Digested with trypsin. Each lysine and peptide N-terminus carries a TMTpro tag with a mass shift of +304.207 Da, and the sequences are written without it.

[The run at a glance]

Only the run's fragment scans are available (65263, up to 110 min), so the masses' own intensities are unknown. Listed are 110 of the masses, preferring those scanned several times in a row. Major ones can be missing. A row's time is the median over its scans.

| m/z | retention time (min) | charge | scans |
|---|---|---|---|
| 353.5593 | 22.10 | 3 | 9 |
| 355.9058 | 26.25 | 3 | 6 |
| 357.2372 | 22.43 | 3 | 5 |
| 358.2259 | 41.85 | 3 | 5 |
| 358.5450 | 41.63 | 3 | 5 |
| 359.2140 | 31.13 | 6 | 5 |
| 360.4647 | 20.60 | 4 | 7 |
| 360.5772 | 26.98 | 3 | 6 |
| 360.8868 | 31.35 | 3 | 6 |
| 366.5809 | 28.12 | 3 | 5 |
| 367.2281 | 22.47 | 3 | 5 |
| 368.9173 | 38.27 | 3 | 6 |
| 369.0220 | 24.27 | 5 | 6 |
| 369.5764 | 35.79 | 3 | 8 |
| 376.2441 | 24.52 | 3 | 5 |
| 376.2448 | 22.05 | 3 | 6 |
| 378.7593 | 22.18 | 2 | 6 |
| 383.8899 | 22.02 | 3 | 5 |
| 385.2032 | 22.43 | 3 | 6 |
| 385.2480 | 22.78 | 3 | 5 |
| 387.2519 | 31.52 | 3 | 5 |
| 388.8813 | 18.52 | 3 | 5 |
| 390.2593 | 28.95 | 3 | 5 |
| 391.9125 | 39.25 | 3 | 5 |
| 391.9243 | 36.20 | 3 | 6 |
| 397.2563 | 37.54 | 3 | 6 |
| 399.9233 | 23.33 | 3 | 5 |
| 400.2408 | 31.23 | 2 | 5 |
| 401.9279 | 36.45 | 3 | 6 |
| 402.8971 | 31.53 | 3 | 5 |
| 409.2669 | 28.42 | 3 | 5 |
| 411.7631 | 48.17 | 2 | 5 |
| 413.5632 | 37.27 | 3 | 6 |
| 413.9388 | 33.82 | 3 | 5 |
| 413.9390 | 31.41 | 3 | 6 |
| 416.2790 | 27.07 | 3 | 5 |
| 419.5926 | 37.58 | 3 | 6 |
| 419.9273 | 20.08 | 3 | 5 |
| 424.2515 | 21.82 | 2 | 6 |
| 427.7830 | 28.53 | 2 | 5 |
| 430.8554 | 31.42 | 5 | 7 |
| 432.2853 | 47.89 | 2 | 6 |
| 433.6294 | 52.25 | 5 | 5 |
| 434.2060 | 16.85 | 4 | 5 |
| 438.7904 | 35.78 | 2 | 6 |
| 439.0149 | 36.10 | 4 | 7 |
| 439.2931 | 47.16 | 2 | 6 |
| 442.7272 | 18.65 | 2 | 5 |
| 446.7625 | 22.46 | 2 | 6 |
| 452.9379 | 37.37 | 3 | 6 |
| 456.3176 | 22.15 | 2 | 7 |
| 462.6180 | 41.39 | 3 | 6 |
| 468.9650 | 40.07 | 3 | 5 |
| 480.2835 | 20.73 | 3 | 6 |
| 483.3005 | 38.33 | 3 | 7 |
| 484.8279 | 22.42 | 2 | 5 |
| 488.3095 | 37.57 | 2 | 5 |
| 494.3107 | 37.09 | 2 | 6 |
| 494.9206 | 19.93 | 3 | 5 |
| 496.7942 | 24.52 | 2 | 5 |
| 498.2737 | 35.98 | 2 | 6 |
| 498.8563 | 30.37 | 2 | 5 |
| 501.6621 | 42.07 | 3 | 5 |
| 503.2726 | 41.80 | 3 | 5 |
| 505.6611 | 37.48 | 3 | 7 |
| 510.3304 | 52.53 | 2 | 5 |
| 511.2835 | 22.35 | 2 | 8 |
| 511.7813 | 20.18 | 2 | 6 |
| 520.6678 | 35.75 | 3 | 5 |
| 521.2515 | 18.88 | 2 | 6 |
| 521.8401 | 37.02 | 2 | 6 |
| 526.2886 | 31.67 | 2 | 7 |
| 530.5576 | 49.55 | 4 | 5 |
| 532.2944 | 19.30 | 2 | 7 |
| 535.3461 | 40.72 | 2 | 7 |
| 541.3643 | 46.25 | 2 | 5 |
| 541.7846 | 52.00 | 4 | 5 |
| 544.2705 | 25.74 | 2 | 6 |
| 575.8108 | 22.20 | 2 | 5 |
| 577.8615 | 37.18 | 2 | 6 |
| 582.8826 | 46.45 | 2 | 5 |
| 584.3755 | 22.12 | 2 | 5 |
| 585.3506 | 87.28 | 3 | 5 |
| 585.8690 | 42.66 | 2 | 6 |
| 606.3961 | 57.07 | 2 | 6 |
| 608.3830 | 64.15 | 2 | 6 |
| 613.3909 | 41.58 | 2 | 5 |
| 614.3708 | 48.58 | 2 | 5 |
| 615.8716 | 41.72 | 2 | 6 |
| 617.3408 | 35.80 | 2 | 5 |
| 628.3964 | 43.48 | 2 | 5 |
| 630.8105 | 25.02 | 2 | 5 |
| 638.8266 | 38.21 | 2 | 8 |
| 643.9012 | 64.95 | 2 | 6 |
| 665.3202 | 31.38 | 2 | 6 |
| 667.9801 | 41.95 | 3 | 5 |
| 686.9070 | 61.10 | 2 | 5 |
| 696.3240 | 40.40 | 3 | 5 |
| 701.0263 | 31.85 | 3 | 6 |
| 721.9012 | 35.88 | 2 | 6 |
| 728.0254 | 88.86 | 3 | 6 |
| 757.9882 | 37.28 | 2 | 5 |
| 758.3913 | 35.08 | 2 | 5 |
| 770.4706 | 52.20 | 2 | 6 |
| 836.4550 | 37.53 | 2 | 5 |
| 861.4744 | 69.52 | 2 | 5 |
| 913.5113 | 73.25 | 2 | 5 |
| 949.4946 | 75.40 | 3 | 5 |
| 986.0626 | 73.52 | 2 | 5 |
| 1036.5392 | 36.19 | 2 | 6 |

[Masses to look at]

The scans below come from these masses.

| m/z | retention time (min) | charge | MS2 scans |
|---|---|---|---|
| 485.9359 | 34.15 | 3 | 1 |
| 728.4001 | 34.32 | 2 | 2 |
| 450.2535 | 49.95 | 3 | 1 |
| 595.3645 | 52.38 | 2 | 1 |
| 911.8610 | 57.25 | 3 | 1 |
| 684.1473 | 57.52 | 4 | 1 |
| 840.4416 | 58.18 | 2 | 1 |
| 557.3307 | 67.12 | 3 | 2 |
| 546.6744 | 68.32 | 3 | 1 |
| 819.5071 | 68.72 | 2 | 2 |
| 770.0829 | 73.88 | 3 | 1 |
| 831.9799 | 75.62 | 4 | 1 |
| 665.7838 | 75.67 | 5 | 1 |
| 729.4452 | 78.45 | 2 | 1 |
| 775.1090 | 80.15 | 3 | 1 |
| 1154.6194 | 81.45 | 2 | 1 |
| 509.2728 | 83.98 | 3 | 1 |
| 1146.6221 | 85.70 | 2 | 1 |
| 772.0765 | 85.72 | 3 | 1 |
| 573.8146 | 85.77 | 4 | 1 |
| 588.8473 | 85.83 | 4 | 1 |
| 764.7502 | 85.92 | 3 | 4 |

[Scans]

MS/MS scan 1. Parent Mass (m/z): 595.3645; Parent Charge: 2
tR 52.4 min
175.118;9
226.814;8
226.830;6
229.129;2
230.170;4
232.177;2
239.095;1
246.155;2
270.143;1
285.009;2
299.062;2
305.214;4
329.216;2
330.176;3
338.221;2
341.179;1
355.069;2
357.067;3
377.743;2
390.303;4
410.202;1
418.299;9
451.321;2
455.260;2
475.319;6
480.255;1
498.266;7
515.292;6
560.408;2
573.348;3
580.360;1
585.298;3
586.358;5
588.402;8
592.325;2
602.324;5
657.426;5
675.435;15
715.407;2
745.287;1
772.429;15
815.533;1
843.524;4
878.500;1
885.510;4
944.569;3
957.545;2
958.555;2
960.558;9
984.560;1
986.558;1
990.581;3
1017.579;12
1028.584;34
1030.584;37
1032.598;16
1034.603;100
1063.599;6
Labelled peaks: 175.118 y1; 229.129 y2-NH3; 246.155 y2; 270.143 internal-PAT; 305.214 tag ion; 330.176 y3-NH3; 341.179 internal-PATA; 390.303 a1; 418.299 b1; 475.319 b2; 498.266 y5-NH3; 515.292 y5; 560.408 a3; 585.298 y6-NH3; 586.358 precursor-H2O++; 588.402 b3; 602.324 y6; 657.426 b4-H2O; 675.435 b4; 715.407 y7; 772.429 y8; 815.533 a6; 843.524 b6; 944.569 b7
Suggested sequence: LGISPATAR
Confidence in the match: 0.99

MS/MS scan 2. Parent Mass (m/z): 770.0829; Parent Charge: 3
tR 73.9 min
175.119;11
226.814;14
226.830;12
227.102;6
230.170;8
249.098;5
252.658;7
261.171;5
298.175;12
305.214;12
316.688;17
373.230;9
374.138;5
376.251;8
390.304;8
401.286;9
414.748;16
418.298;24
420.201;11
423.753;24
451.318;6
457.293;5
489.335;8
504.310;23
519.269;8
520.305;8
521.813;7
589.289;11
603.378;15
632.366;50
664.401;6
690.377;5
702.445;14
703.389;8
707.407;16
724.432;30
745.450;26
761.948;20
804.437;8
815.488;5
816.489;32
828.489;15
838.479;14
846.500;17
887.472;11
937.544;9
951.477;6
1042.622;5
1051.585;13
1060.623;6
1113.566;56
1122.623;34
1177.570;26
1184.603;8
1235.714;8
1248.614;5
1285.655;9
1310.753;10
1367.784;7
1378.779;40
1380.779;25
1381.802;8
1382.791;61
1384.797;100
Labelled peaks: 175.119 y1; 305.214 tag ion; 374.138 internal-PEM(+15.99); 376.251 b1; 420.201 y4; 504.310 b2; 519.269 y5; 589.289 y11++; 632.366 b3; 703.389 y7; 745.450 b4; 804.437 y8; 828.489 b5-H2O; 846.500 b5; 887.472 y9-CH4SO; 951.477 y9; 1042.622 b7-H2O; 1060.623 b7; 1113.566 y11-CH4SO; 1177.570 y11; 1184.603 y12-CH4SO; 1248.614 y12; 1285.655 y13-CH4SO
Suggested sequence: AQQLTLTAPEM(+15.99)TALVGGMR
Confidence in the match: 0.99
Probably co-isolated: LANVNPPELLR (2+, m/z 770.46): 401.286 y3; 489.335 b2; 603.378 b3; 702.445 b4; 724.432 y6; 816.489 b5; 838.479 y7; 937.544 y8; 1051.585 y9; 1122.623 y10

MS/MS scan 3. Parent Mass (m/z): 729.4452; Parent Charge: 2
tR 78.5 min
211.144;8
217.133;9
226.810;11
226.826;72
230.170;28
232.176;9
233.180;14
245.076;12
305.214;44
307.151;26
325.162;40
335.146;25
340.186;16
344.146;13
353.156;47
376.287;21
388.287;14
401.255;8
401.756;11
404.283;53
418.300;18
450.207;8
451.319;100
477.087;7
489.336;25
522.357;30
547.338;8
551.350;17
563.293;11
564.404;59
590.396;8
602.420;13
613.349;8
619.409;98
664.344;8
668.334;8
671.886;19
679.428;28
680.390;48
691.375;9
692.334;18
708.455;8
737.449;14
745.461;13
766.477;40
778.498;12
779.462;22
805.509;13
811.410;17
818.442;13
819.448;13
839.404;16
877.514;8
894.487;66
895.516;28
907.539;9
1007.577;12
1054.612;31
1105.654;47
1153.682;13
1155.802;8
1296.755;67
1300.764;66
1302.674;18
Labelled peaks: 305.214 tag ion; 344.146 internal-EVD; 376.287 a1; 404.283 b1; 451.319 y1; 551.350 b2; 564.404 y2; 679.428 y3; 680.390 b3; 778.498 y4; 779.462 b4; 894.487 b5; 907.539 y5; 1007.577 b6; 1054.612 y6
Suggested sequence: VFEVDLK
Confidence in the match: 0.99

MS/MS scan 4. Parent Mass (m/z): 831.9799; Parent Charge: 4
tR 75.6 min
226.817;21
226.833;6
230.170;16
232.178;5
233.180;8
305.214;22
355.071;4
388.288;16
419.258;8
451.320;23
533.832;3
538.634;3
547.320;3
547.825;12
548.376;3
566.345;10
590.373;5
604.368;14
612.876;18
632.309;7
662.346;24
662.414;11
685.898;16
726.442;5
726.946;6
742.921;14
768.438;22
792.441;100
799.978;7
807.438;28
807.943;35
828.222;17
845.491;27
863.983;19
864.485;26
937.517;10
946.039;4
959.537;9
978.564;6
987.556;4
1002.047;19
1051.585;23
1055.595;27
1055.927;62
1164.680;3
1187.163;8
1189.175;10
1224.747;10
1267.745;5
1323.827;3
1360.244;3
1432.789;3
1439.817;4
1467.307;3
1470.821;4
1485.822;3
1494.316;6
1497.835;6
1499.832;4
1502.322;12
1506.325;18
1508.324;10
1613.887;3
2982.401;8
Labelled peaks: 305.214 tag ion; 419.258 b1; 451.320 y1; 547.320 b2; 547.825 b4++; 566.345 y2; 604.368 b5++; 612.876 y5++; 662.346 b3; 662.414 y6++; 685.898 b6++; 726.442 y7++; 726.946 y7++ 13C; 742.921 b7++; 792.441 y4; 799.978 y8++; 807.438 b8++; 807.943 b8++ 13C; 863.983 b9++; 864.485 b9++ 13C; 937.517 b10++; 1224.747 y5; 1323.827 y6; 1613.887 b8
Suggested sequence: NQDKLYNEIFQVKPEDK
Confidence in the match: 0.99

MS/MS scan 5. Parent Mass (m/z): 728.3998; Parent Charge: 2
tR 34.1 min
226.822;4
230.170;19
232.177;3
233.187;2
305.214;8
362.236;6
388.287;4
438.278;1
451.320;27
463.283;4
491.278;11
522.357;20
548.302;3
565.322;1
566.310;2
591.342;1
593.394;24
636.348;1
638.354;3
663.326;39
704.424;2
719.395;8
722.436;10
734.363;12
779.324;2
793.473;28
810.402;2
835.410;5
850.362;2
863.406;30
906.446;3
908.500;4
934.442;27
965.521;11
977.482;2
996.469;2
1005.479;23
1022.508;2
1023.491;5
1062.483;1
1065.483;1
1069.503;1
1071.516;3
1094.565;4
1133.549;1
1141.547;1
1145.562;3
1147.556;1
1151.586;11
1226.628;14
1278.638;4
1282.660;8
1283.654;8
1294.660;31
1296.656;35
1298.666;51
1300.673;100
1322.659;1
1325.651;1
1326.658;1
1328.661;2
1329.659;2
Labelled peaks: 305.214 tag ion; 362.236 b1; 451.320 y1; 463.283 a2; 491.278 b2; 522.357 y2; 548.302 b3; 593.394 y3; 663.326 b4; 704.424 y4-H2O; 719.395 precursor-H2O++; 722.436 y4; 734.363 b5; 793.473 y5; 835.410 a6; 863.406 b6; 906.446 a7; 908.500 y6; 934.442 b7; 965.521 y7; 977.482 a8; 1005.479 b8; 1094.565 y8
Suggested sequence: GEGDAEAAK
Confidence in the match: 0.99

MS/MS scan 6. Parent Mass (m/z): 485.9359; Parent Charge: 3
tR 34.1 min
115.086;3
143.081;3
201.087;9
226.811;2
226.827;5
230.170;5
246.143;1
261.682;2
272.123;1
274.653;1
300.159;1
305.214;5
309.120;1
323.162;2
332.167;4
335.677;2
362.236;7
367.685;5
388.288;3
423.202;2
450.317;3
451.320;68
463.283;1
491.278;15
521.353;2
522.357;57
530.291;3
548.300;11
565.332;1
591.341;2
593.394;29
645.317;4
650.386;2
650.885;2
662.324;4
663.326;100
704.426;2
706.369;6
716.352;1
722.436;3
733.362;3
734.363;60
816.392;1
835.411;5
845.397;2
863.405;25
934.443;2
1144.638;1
The same neutral mass as scan 5, in a different charge state and at about the same time. The peaks in common include scan 5's b4, b5, b6, b7, y1, y2, y3 and y4.
Labelled peaks: 115.086 internal-AA-CO; 143.081 internal-AA; 201.087 internal-AE; 261.682 y2++; 272.123 internal-AEA; 305.214 tag ion; 362.236 b1; 451.320 y1; 463.283 a2; 491.278 b2; 522.357 y2; 530.291 b3-H2O; 548.300 b3; 593.394 y3; 645.317 b4-H2O; 663.326 b4; 704.426 y4-H2O; 706.369 a5; 716.352 b5-H2O; 722.436 y4; 734.363 b5; 835.411 a6; 845.397 b6-H2O; 863.405 b6; 934.443 b7
Suggested sequence: GEGDAEAAK
Confidence in the match: 0.99

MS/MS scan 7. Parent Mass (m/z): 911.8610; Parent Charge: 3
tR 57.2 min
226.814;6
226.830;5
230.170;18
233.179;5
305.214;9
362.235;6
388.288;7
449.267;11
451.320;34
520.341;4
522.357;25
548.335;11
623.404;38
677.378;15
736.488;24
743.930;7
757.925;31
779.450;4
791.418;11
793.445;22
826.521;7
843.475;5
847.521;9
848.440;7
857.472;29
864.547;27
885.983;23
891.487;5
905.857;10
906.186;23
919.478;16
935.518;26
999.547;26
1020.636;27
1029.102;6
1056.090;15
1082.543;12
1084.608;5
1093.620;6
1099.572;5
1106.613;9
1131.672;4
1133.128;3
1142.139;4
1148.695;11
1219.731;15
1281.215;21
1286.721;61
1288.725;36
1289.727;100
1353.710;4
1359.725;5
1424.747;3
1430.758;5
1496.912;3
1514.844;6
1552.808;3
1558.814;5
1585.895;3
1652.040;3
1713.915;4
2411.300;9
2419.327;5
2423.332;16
Labelled peaks: 305.214 tag ion; 362.235 b1; 449.267 b2; 451.320 y1; 520.341 a3; 522.357 y2; 548.335 b3; 623.404 y3; 677.378 b4; 736.488 y4; 757.925 b9++; 791.418 b5; 793.445 b10++; 826.521 y10++; 847.521 y5-NH3; 848.440 b6; 857.472 b11++; 864.547 y5; 885.983 b12++; 891.487 a7; 905.857 precursor-H2O+++; 906.186 precursor-NH3+++; 919.478 b7; 935.518 b13++; 999.547 b14++; 1020.636 y7; 1029.102 y14++; 1056.090 b15++; 1082.543 b8; 1084.608 y15-H2O++; 1093.620 y15++; 1106.613 b16++; 1131.672 y8-NH3; 1133.128 b17-H2O++; 1142.139 b17++; 1148.695 y8; 1219.731 y9; 1514.844 b9; 1585.895 b10; 1652.040 y10
Suggested sequence: GSVENGAYKAQGVQLTAK
Confidence in the match: 0.99

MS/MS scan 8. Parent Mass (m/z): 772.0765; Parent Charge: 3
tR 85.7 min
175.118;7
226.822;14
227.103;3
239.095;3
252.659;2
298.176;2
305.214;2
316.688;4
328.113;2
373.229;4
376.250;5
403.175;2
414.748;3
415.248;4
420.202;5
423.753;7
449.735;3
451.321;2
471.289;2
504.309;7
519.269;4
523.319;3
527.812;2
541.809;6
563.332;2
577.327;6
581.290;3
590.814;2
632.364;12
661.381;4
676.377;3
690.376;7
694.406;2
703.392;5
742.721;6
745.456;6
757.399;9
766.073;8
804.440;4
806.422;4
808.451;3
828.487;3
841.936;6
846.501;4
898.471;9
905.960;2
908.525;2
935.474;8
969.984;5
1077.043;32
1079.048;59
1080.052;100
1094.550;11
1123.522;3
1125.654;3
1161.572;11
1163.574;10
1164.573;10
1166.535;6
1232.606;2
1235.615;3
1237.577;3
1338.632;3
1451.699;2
Labelled peaks: -
Suggested sequence: none found

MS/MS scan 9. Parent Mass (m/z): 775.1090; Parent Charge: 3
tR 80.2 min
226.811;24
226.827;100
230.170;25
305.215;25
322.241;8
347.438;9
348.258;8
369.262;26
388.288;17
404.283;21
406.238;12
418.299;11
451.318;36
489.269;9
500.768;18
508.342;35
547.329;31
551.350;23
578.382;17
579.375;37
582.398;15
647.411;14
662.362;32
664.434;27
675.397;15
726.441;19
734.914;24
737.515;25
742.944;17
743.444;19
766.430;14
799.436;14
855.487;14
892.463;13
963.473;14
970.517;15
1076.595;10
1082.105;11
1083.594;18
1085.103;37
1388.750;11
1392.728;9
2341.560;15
Labelled peaks: 305.215 tag ion; 369.262 b1++; 451.318 y1; 726.441 y4; 734.914 b8++; 737.515 b1; 799.436 b9++; 855.487 y5
Suggested sequence: KMADALTEEGAFK
Confidence in the match: 0.60

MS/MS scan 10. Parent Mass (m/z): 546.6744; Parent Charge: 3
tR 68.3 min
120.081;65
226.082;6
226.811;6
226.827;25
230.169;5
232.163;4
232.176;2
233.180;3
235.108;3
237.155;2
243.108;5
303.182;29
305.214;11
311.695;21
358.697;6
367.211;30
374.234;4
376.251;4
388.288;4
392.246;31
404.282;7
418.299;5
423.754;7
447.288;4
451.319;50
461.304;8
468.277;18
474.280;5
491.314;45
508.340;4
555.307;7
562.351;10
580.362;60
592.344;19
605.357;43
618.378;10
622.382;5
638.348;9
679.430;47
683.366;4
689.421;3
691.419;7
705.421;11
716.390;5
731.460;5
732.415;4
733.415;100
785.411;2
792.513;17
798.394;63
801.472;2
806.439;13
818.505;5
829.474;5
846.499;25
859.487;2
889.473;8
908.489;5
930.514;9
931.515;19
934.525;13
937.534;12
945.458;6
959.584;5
Labelled peaks: 243.108 internal-NQ; 305.214 tag ion; 392.246 b1; 451.319 y1; 491.314 b2; 562.351 y2-H2O; 580.362 y2; 605.357 b3; 679.430 y3; 705.421 a4; 716.390 b4-NH3; 733.415 b4; 792.513 y4; 818.505 a5; 829.474 b5-NH3; 846.499 b5; 959.584 b6
Suggested sequence: SVNQLLVEK
Confidence in the match: 0.99

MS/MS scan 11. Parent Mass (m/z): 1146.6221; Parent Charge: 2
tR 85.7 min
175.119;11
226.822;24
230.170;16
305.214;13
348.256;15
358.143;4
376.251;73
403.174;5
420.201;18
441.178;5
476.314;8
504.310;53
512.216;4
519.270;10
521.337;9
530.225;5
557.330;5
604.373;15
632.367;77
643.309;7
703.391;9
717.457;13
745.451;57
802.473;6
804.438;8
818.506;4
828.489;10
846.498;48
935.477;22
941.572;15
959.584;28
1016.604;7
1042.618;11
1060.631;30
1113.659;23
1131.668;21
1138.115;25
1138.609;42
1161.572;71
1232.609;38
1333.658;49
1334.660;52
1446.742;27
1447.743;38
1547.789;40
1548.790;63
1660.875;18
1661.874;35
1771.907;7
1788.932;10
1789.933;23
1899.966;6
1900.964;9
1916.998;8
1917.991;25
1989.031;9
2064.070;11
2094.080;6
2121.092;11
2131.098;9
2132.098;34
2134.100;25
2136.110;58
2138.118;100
Against scan 2, the neutral mass is about 16.00 Da lighter. Recurring here: scan 2's b4, b5, b7, y1, y4, y5, y7 and y8. Moved by the same mass: scan 2's y9 to 935.477, y11 to 1161.572, y12 to 1232.609.
Labelled peaks: 175.119 y1; 305.214 tag ion; 348.256 a1; 358.143 internal-PEM; 376.251 b1; 403.174 y4-NH3; 420.201 y4; 476.314 a2; 504.310 b2; 519.270 y5; 530.225 internal-PEMTA; 604.373 a3; 632.367 b3; 643.309 internal-PEMTAL; 703.391 y7; 717.457 a4; 745.451 b4; 804.438 y8; 818.506 a5; 828.489 b5-H2O; 846.498 b5; 935.477 y9; 941.572 b6-H2O; 959.584 b6; 1042.618 b7-H2O; 1060.631 b7; 1113.659 b8-H2O; 1131.668 b8; 1138.115 precursor-NH3++; 1138.609 precursor-NH3++ 13C; 1161.572 y11; 1232.609 y12; 1333.658 y13; 1334.660 y13 13C; 1446.742 y14; 1447.743 y14 13C; 1547.789 y15; 1548.790 y15 13C; 1660.875 b13; 1661.874 b13 13C; 1771.907 y17-NH3; 1788.932 y17; 1899.966 y18-NH3; 1900.964 y18-NH3 13C; 1916.998 y18
Suggested sequence: AQQLTLTAPEMTALVGGMR
Confidence in the match: 0.99

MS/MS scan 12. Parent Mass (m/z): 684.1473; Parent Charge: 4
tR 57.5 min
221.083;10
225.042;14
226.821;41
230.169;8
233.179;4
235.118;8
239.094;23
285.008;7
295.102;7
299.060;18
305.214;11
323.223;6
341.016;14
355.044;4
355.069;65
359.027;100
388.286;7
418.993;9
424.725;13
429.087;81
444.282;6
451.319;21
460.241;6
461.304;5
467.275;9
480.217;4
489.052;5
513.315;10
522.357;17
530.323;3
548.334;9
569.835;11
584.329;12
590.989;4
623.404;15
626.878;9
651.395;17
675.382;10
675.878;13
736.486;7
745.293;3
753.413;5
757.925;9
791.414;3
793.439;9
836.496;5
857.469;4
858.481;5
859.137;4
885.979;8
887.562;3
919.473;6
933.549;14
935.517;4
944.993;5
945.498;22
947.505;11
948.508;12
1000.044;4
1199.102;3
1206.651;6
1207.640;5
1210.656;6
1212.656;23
Same neutral mass as scan 7, in a different charge state and at about the same time. Recurring here: scan 7's b10++, b11++, b12++, b13++, y1, y2, y3 and y4.
Labelled peaks: 305.214 tag ion; 451.319 y1; 522.357 y2; 530.323 b3-H2O; 548.334 b3; 623.404 y3; 736.486 y4; 757.925 b9++; 791.414 b5; 793.439 b10++; 857.469 b11++; 885.979 b12++; 919.473 b7; 935.517 b13++
Suggested sequence: GSVENGAYKAQGVQLTAK
Confidence in the match: 0.90

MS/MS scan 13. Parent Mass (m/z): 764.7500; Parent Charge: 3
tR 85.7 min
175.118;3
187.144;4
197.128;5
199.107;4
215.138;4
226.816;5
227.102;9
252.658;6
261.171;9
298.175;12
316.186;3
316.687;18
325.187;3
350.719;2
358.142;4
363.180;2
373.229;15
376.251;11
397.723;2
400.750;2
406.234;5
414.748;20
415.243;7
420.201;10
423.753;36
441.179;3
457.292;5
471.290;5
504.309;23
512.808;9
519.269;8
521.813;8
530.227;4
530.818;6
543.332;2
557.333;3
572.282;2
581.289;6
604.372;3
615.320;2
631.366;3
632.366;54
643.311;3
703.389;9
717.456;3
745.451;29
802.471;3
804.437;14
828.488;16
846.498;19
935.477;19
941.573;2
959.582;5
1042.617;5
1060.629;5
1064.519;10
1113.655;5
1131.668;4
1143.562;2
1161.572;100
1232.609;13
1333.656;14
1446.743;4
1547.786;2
The same neutral mass as scan 11, in a different charge state and at about the same time. Shared peaks include that scan's y7, y8, y9, y11, y12, y13, y14 and y15.
Labelled peaks: 175.118 y1; 187.144 internal-LT-CO; 197.128 internal-LT-H2O; 199.107 internal-PE-CO; 215.138 internal-LT; 227.102 internal-PE; 298.175 internal-TLT-H2O; 316.186 internal-TLT; 358.142 internal-PEM; 363.180 y3; 376.251 b1; 420.201 y4; 504.309 b2; 519.269 y5; 530.227 internal-PEMTA; 572.282 y11-H2O++; 581.289 y11++; 604.372 a3; 615.320 y6-NH3; 632.366 b3; 643.311 internal-PEMTAL; 703.389 y7; 717.456 a4; 745.451 b4; 804.437 y8; 828.488 b5-H2O; 846.498 b5; 935.477 y9; 941.573 b6-H2O; 959.582 b6; 1042.617 b7-H2O; 1060.629 b7; 1064.519 y10; 1113.655 b8-H2O; 1131.668 b8; 1143.562 y11-H2O; 1161.572 y11; 1232.609 y12; 1333.656 y13; 1446.743 y14; 1547.786 y15
Suggested sequence: AQQLTLTAPEMTALVGGMR
Confidence in the match: 0.99

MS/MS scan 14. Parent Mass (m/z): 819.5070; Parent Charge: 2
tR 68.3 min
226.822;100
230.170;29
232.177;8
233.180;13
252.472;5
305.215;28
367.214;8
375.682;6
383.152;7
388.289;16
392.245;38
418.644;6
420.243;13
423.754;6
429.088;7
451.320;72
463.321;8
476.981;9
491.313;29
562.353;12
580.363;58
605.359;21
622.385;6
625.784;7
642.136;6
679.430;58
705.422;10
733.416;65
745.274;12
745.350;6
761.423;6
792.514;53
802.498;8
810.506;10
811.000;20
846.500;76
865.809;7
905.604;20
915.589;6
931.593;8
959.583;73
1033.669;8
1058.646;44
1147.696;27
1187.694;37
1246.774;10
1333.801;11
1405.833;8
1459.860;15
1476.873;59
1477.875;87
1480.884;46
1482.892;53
Same neutral mass as scan 10, at another charge and at about the same time. The peaks in common include scan 10's b3, b4, b5, b6, y1, y2, y3 and y4.
Labelled peaks: 305.215 tag ion; 392.245 b1; 451.320 y1; 463.321 a2; 491.313 b2; 562.353 y2-H2O; 580.363 y2; 605.359 b3; 679.430 y3; 705.422 a4; 733.416 b4; 792.514 y4; 810.506 precursor-H2O++; 811.000 precursor-NH3++; 846.500 b5; 905.604 y5; 931.593 a6; 959.583 b6; 1033.669 y6; 1058.646 b7; 1147.696 y7; 1187.694 b8; 1246.774 y8
Suggested sequence: SVNQLLVEK
Confidence in the match: 0.99

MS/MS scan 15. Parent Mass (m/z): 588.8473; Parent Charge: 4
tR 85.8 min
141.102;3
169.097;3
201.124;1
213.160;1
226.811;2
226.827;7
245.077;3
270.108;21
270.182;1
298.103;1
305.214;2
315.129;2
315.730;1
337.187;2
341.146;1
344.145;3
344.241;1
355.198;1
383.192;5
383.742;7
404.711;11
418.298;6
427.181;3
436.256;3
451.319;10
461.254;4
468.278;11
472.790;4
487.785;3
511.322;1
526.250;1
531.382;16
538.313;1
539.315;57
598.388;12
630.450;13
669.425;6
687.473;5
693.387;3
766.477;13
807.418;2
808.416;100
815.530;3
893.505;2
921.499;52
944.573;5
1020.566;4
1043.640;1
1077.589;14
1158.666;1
Labelled peaks: 270.182 internal-LVG; 305.214 tag ion; 315.129 internal-GQE; 344.145 internal-EVD; 383.742 y4++; 418.298 b1; 451.319 y1; 531.382 b2; 598.388 y2; 630.450 b3; 669.425 y3; 687.473 b4; 766.477 y4; 815.530 b5; 944.573 b6; 1043.640 b7; 1158.666 b8
Suggested sequence: ILVGQEVDEVTVPAFK
Confidence in the match: 0.99

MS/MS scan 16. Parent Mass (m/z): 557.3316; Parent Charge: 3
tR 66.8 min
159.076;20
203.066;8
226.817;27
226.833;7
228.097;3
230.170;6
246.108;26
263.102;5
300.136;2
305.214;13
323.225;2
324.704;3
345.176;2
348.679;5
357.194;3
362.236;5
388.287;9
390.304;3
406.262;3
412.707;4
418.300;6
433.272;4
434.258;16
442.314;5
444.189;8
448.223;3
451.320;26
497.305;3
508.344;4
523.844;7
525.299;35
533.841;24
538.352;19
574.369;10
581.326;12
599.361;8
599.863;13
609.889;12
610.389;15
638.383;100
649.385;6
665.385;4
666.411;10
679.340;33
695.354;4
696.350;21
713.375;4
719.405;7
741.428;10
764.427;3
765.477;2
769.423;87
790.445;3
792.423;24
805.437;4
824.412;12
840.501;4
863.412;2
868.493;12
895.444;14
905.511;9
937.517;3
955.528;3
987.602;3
Labelled peaks: 305.214 tag ion; 324.704 y3-H2O++; 433.272 b1; 451.320 y1; 538.352 y2; 649.385 y3-NH3; 666.411 y3; 679.340 b3; 764.427 a4; 765.477 y4; 792.423 b4; 905.511 b5
Suggested sequence: QMDLIVQSK
Confidence in the match: 0.99

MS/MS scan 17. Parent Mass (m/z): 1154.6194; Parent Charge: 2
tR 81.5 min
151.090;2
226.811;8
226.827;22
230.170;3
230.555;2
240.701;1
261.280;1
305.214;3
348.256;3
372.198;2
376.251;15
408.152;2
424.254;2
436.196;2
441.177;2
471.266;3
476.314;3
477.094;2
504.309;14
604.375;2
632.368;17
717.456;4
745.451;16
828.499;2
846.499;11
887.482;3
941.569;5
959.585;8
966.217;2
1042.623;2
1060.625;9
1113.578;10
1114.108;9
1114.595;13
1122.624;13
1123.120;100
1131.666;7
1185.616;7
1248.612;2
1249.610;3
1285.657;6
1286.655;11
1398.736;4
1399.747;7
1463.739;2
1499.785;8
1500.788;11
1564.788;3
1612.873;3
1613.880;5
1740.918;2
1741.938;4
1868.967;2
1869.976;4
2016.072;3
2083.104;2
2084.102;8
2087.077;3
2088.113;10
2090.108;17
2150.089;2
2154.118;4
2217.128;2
Same neutral mass as scan 2, at another charge, but 8 min later. A modification may sit on another residue here, which would move the fragments between the two sites. Recurring here: that scan's b1, b2, b3, b4, b5, b7 and y12.
Labelled peaks: 305.214 tag ion; 348.256 a1; 372.198 y4-CH4SO; 376.251 b1; 436.196 y4; 471.266 y5-CH4SO; 476.314 a2; 504.309 b2; 604.375 a3; 632.368 b3; 717.456 a4; 745.451 b4; 846.499 b5; 941.569 b6-H2O; 959.585 b6; 1042.623 b7-H2O; 1060.625 b7; 1122.624 precursor-CH4SO++; 1131.666 b8; 1248.612 y12; 1249.610 y12 13C; 1285.657 y13-CH4SO; 1398.736 y14-CH4SO; 1399.747 y14-CH4SO 13C; 1499.785 y15-CH4SO; 1500.788 y15-CH4SO 13C; 1612.873 y16-CH4SO; 1613.880 y16-CH4SO 13C; 1740.918 y17-CH4SO
Suggested sequence: AQQLTLTAPEMTALVGGM(+15.99)R
Confidence in the match: 0.95

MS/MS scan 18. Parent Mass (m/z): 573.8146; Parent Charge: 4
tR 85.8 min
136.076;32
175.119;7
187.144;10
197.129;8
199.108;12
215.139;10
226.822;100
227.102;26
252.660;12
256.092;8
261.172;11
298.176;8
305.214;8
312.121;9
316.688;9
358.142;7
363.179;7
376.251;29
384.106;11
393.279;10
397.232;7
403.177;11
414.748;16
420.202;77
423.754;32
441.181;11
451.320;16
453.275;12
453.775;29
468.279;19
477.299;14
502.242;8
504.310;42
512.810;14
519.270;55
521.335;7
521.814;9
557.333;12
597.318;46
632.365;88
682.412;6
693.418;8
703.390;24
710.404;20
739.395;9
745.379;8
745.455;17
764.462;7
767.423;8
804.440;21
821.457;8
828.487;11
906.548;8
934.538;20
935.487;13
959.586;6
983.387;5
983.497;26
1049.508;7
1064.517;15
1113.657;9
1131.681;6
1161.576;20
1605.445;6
Same neutral mass as scan 11, at another charge and at about the same time. Recurring here: scan 11's b8, y1, y4, y5, y7, y8, y9 and y11.
Labelled peaks: 175.119 y1; 187.144 internal-LT-CO; 197.129 internal-LT-H2O; 199.108 internal-PE-CO; 215.139 internal-LT; 227.102 internal-PE; 305.214 tag ion; 358.142 internal-PEM; 363.179 y3; 376.251 b1; 403.177 y4-NH3; 420.202 y4; 502.242 y5-NH3; 504.310 b2; 519.270 y5; 632.365 b3; 703.390 y7; 745.455 b4; 804.440 y8; 828.487 b5-H2O; 935.487 y9; 959.586 b6; 1064.517 y10; 1113.657 b8-H2O; 1131.681 b8; 1161.576 y11
Suggested sequence: AQQLTLTAPEMTALVGGMR
Confidence in the match: 0.99

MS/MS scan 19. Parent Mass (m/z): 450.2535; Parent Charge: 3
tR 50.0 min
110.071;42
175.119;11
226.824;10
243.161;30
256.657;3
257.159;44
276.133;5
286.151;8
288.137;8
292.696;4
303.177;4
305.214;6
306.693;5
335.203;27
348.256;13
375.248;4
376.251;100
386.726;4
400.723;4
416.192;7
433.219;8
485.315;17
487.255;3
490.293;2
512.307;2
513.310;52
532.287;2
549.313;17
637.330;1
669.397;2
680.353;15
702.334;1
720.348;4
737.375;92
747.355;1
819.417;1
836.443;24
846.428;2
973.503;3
Labelled peaks: 110.071 immonium H; 175.119 y1; 257.159 b2++; 276.133 internal-FQ; 286.151 y2-NH3; 288.137 internal-VGM; 303.177 y2; 305.214 tag ion; 306.693 b3++; 335.203 b4++; 348.256 a1; 376.251 b1; 400.723 b5++; 433.219 y3-NH3; 485.315 a2; 487.255 y8++; 513.310 b2; 532.287 y4-NH3; 549.313 y4; 669.397 b4; 680.353 y5; 720.348 y6-NH3; 737.375 y6; 819.417 y7-NH3; 836.443 y7; 973.503 y8
Suggested sequence: AHVGMVFQR
Confidence in the match: 0.99

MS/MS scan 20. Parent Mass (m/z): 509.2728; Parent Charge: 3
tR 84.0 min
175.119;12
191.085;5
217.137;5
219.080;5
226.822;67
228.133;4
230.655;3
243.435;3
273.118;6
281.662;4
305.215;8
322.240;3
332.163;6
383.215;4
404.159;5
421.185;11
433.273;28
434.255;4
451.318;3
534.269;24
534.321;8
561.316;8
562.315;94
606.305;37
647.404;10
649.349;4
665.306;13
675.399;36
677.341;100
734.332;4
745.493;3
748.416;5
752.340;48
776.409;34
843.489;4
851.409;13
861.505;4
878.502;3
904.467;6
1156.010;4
Labelled peaks: 175.119 y1; 191.085 internal-SM-CO; 219.080 internal-SM; 273.118 y2-NH3; 305.215 tag ion; 332.163 internal-SML; 404.159 y3-NH3; 421.185 y3; 433.273 b1; 534.269 y4; 534.321 a2; 562.315 b2; 647.404 a3; 665.306 y5; 675.399 b3; 734.332 y6-H2O; 752.340 y6; 843.489 b5-H2O; 851.409 y7; 861.505 b5
Suggested sequence: QELVSMLMDR
Confidence in the match: 0.99

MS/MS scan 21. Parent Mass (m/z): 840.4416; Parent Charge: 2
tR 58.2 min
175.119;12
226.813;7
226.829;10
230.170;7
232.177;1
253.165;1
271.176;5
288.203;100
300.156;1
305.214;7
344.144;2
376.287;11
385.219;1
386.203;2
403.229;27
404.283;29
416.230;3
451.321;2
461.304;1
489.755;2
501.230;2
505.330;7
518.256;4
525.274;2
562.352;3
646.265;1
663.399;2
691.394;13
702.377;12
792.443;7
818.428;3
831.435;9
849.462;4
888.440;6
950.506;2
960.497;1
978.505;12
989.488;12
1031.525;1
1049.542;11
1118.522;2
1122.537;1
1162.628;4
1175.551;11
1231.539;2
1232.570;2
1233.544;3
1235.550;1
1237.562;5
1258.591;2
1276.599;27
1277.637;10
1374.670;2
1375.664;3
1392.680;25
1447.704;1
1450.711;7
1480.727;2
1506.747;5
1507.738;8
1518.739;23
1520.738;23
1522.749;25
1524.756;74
Labelled peaks: 175.119 y1; 271.176 y2-NH3; 288.203 y2; 300.156 internal-AID; 305.214 tag ion; 344.144 internal-IDD; 376.287 a1; 385.219 y3-H2O; 386.203 y3-NH3; 403.229 y3; 404.283 b1; 501.230 y4-NH3; 505.330 b2; 518.256 y4; 562.352 b3; 663.399 a4; 691.394 b4; 702.377 y6; 792.443 b5; 849.462 b6; 888.440 y8; 950.506 a7; 960.497 b7-H2O; 978.505 b7; 989.488 y9; 1031.525 b8-H2O; 1049.542 b8; 1118.522 y10; 1162.628 b9; 1175.551 y11; 1258.591 y12-H2O; 1276.599 y12; 1374.670 b11-H2O; 1375.664 b11-H2O 13C; 1392.680 b11
Suggested sequence: VTGETGEAIDDLR
Confidence in the match: 0.99

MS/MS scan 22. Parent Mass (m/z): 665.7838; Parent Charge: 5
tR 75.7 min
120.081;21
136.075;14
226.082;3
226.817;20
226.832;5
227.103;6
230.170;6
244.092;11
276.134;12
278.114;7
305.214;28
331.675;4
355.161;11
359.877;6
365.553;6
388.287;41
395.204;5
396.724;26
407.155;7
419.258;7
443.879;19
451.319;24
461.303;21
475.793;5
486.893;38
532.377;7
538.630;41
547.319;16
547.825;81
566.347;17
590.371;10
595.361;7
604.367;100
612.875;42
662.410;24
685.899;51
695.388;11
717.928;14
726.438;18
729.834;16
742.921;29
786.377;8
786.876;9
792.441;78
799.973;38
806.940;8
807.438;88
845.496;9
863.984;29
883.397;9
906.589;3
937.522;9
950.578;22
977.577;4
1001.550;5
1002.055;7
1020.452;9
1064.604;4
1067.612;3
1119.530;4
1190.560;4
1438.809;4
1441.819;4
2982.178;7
The same neutral mass as scan 4, in a different charge state and at about the same time. Recurring here: that scan's b10++, y1, y2, y4, y5++, y6++, y7++ and y8++.
Labelled peaks: 120.081 immonium F; 136.075 immonium Y; 227.103 internal-PE; 244.092 internal-QD; 276.134 internal-FQ; 278.114 internal-YN; 305.214 tag ion; 396.724 y4++; 407.155 internal-YNE; 419.258 b1; 451.319 y1; 532.377 internal-VK; 547.319 b2; 547.825 b4++; 566.347 y2; 595.361 b5-H2O++; 604.367 b5++; 612.875 y5++; 662.410 y6++; 685.899 b6++; 695.388 y3; 717.928 y7-NH3++; 726.438 y7++; 742.921 b7++; 792.441 y4; 799.973 y8++; 807.438 b8++; 863.984 b9++; 937.522 b10++; 1001.550 b11++; 1002.055 b11++ 13C
Suggested sequence: NQDKLYNEIFQVKPEDK
Confidence in the match: 0.99

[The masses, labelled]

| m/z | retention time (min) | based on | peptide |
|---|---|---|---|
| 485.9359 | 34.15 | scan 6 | GEGDAEAAK |
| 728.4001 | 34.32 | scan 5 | GEGDAEAAK |
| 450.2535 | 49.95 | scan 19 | AHVGMVFQR |
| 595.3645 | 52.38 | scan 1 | LGISPATAR |
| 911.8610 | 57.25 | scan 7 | GSVENGAYKAQGVQLTAK |
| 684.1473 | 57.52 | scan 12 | GSVENGAYKAQGVQLTAK |
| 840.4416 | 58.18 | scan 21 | VTGETGEAIDDLR |
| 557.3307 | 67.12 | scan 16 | QMDLIVQSK |
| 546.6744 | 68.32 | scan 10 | SVNQLLVEK |
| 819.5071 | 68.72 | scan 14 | SVNQLLVEK |
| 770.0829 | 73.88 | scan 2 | AQQLTLTAPEM(+15.99)TALVGGMR |
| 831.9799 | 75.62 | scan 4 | NQDKLYNEIFQVKPEDK |
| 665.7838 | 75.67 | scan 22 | NQDKLYNEIFQVKPEDK |
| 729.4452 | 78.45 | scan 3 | VFEVDLK |
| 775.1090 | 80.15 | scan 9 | KMADALTEEGAFK (uncertain) |
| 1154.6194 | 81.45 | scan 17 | AQQLTLTAPEMTALVGGM(+15.99)R |
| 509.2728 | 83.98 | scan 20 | QELVSMLMDR |
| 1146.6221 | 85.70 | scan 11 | AQQLTLTAPEMTALVGGMR |
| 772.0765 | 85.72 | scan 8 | not assigned |
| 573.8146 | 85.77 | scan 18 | AQQLTLTAPEMTALVGGMR |
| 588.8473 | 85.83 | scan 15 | ILVGQEVDEVTVPAFK |
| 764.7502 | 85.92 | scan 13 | AQQLTLTAPEMTALVGGMR |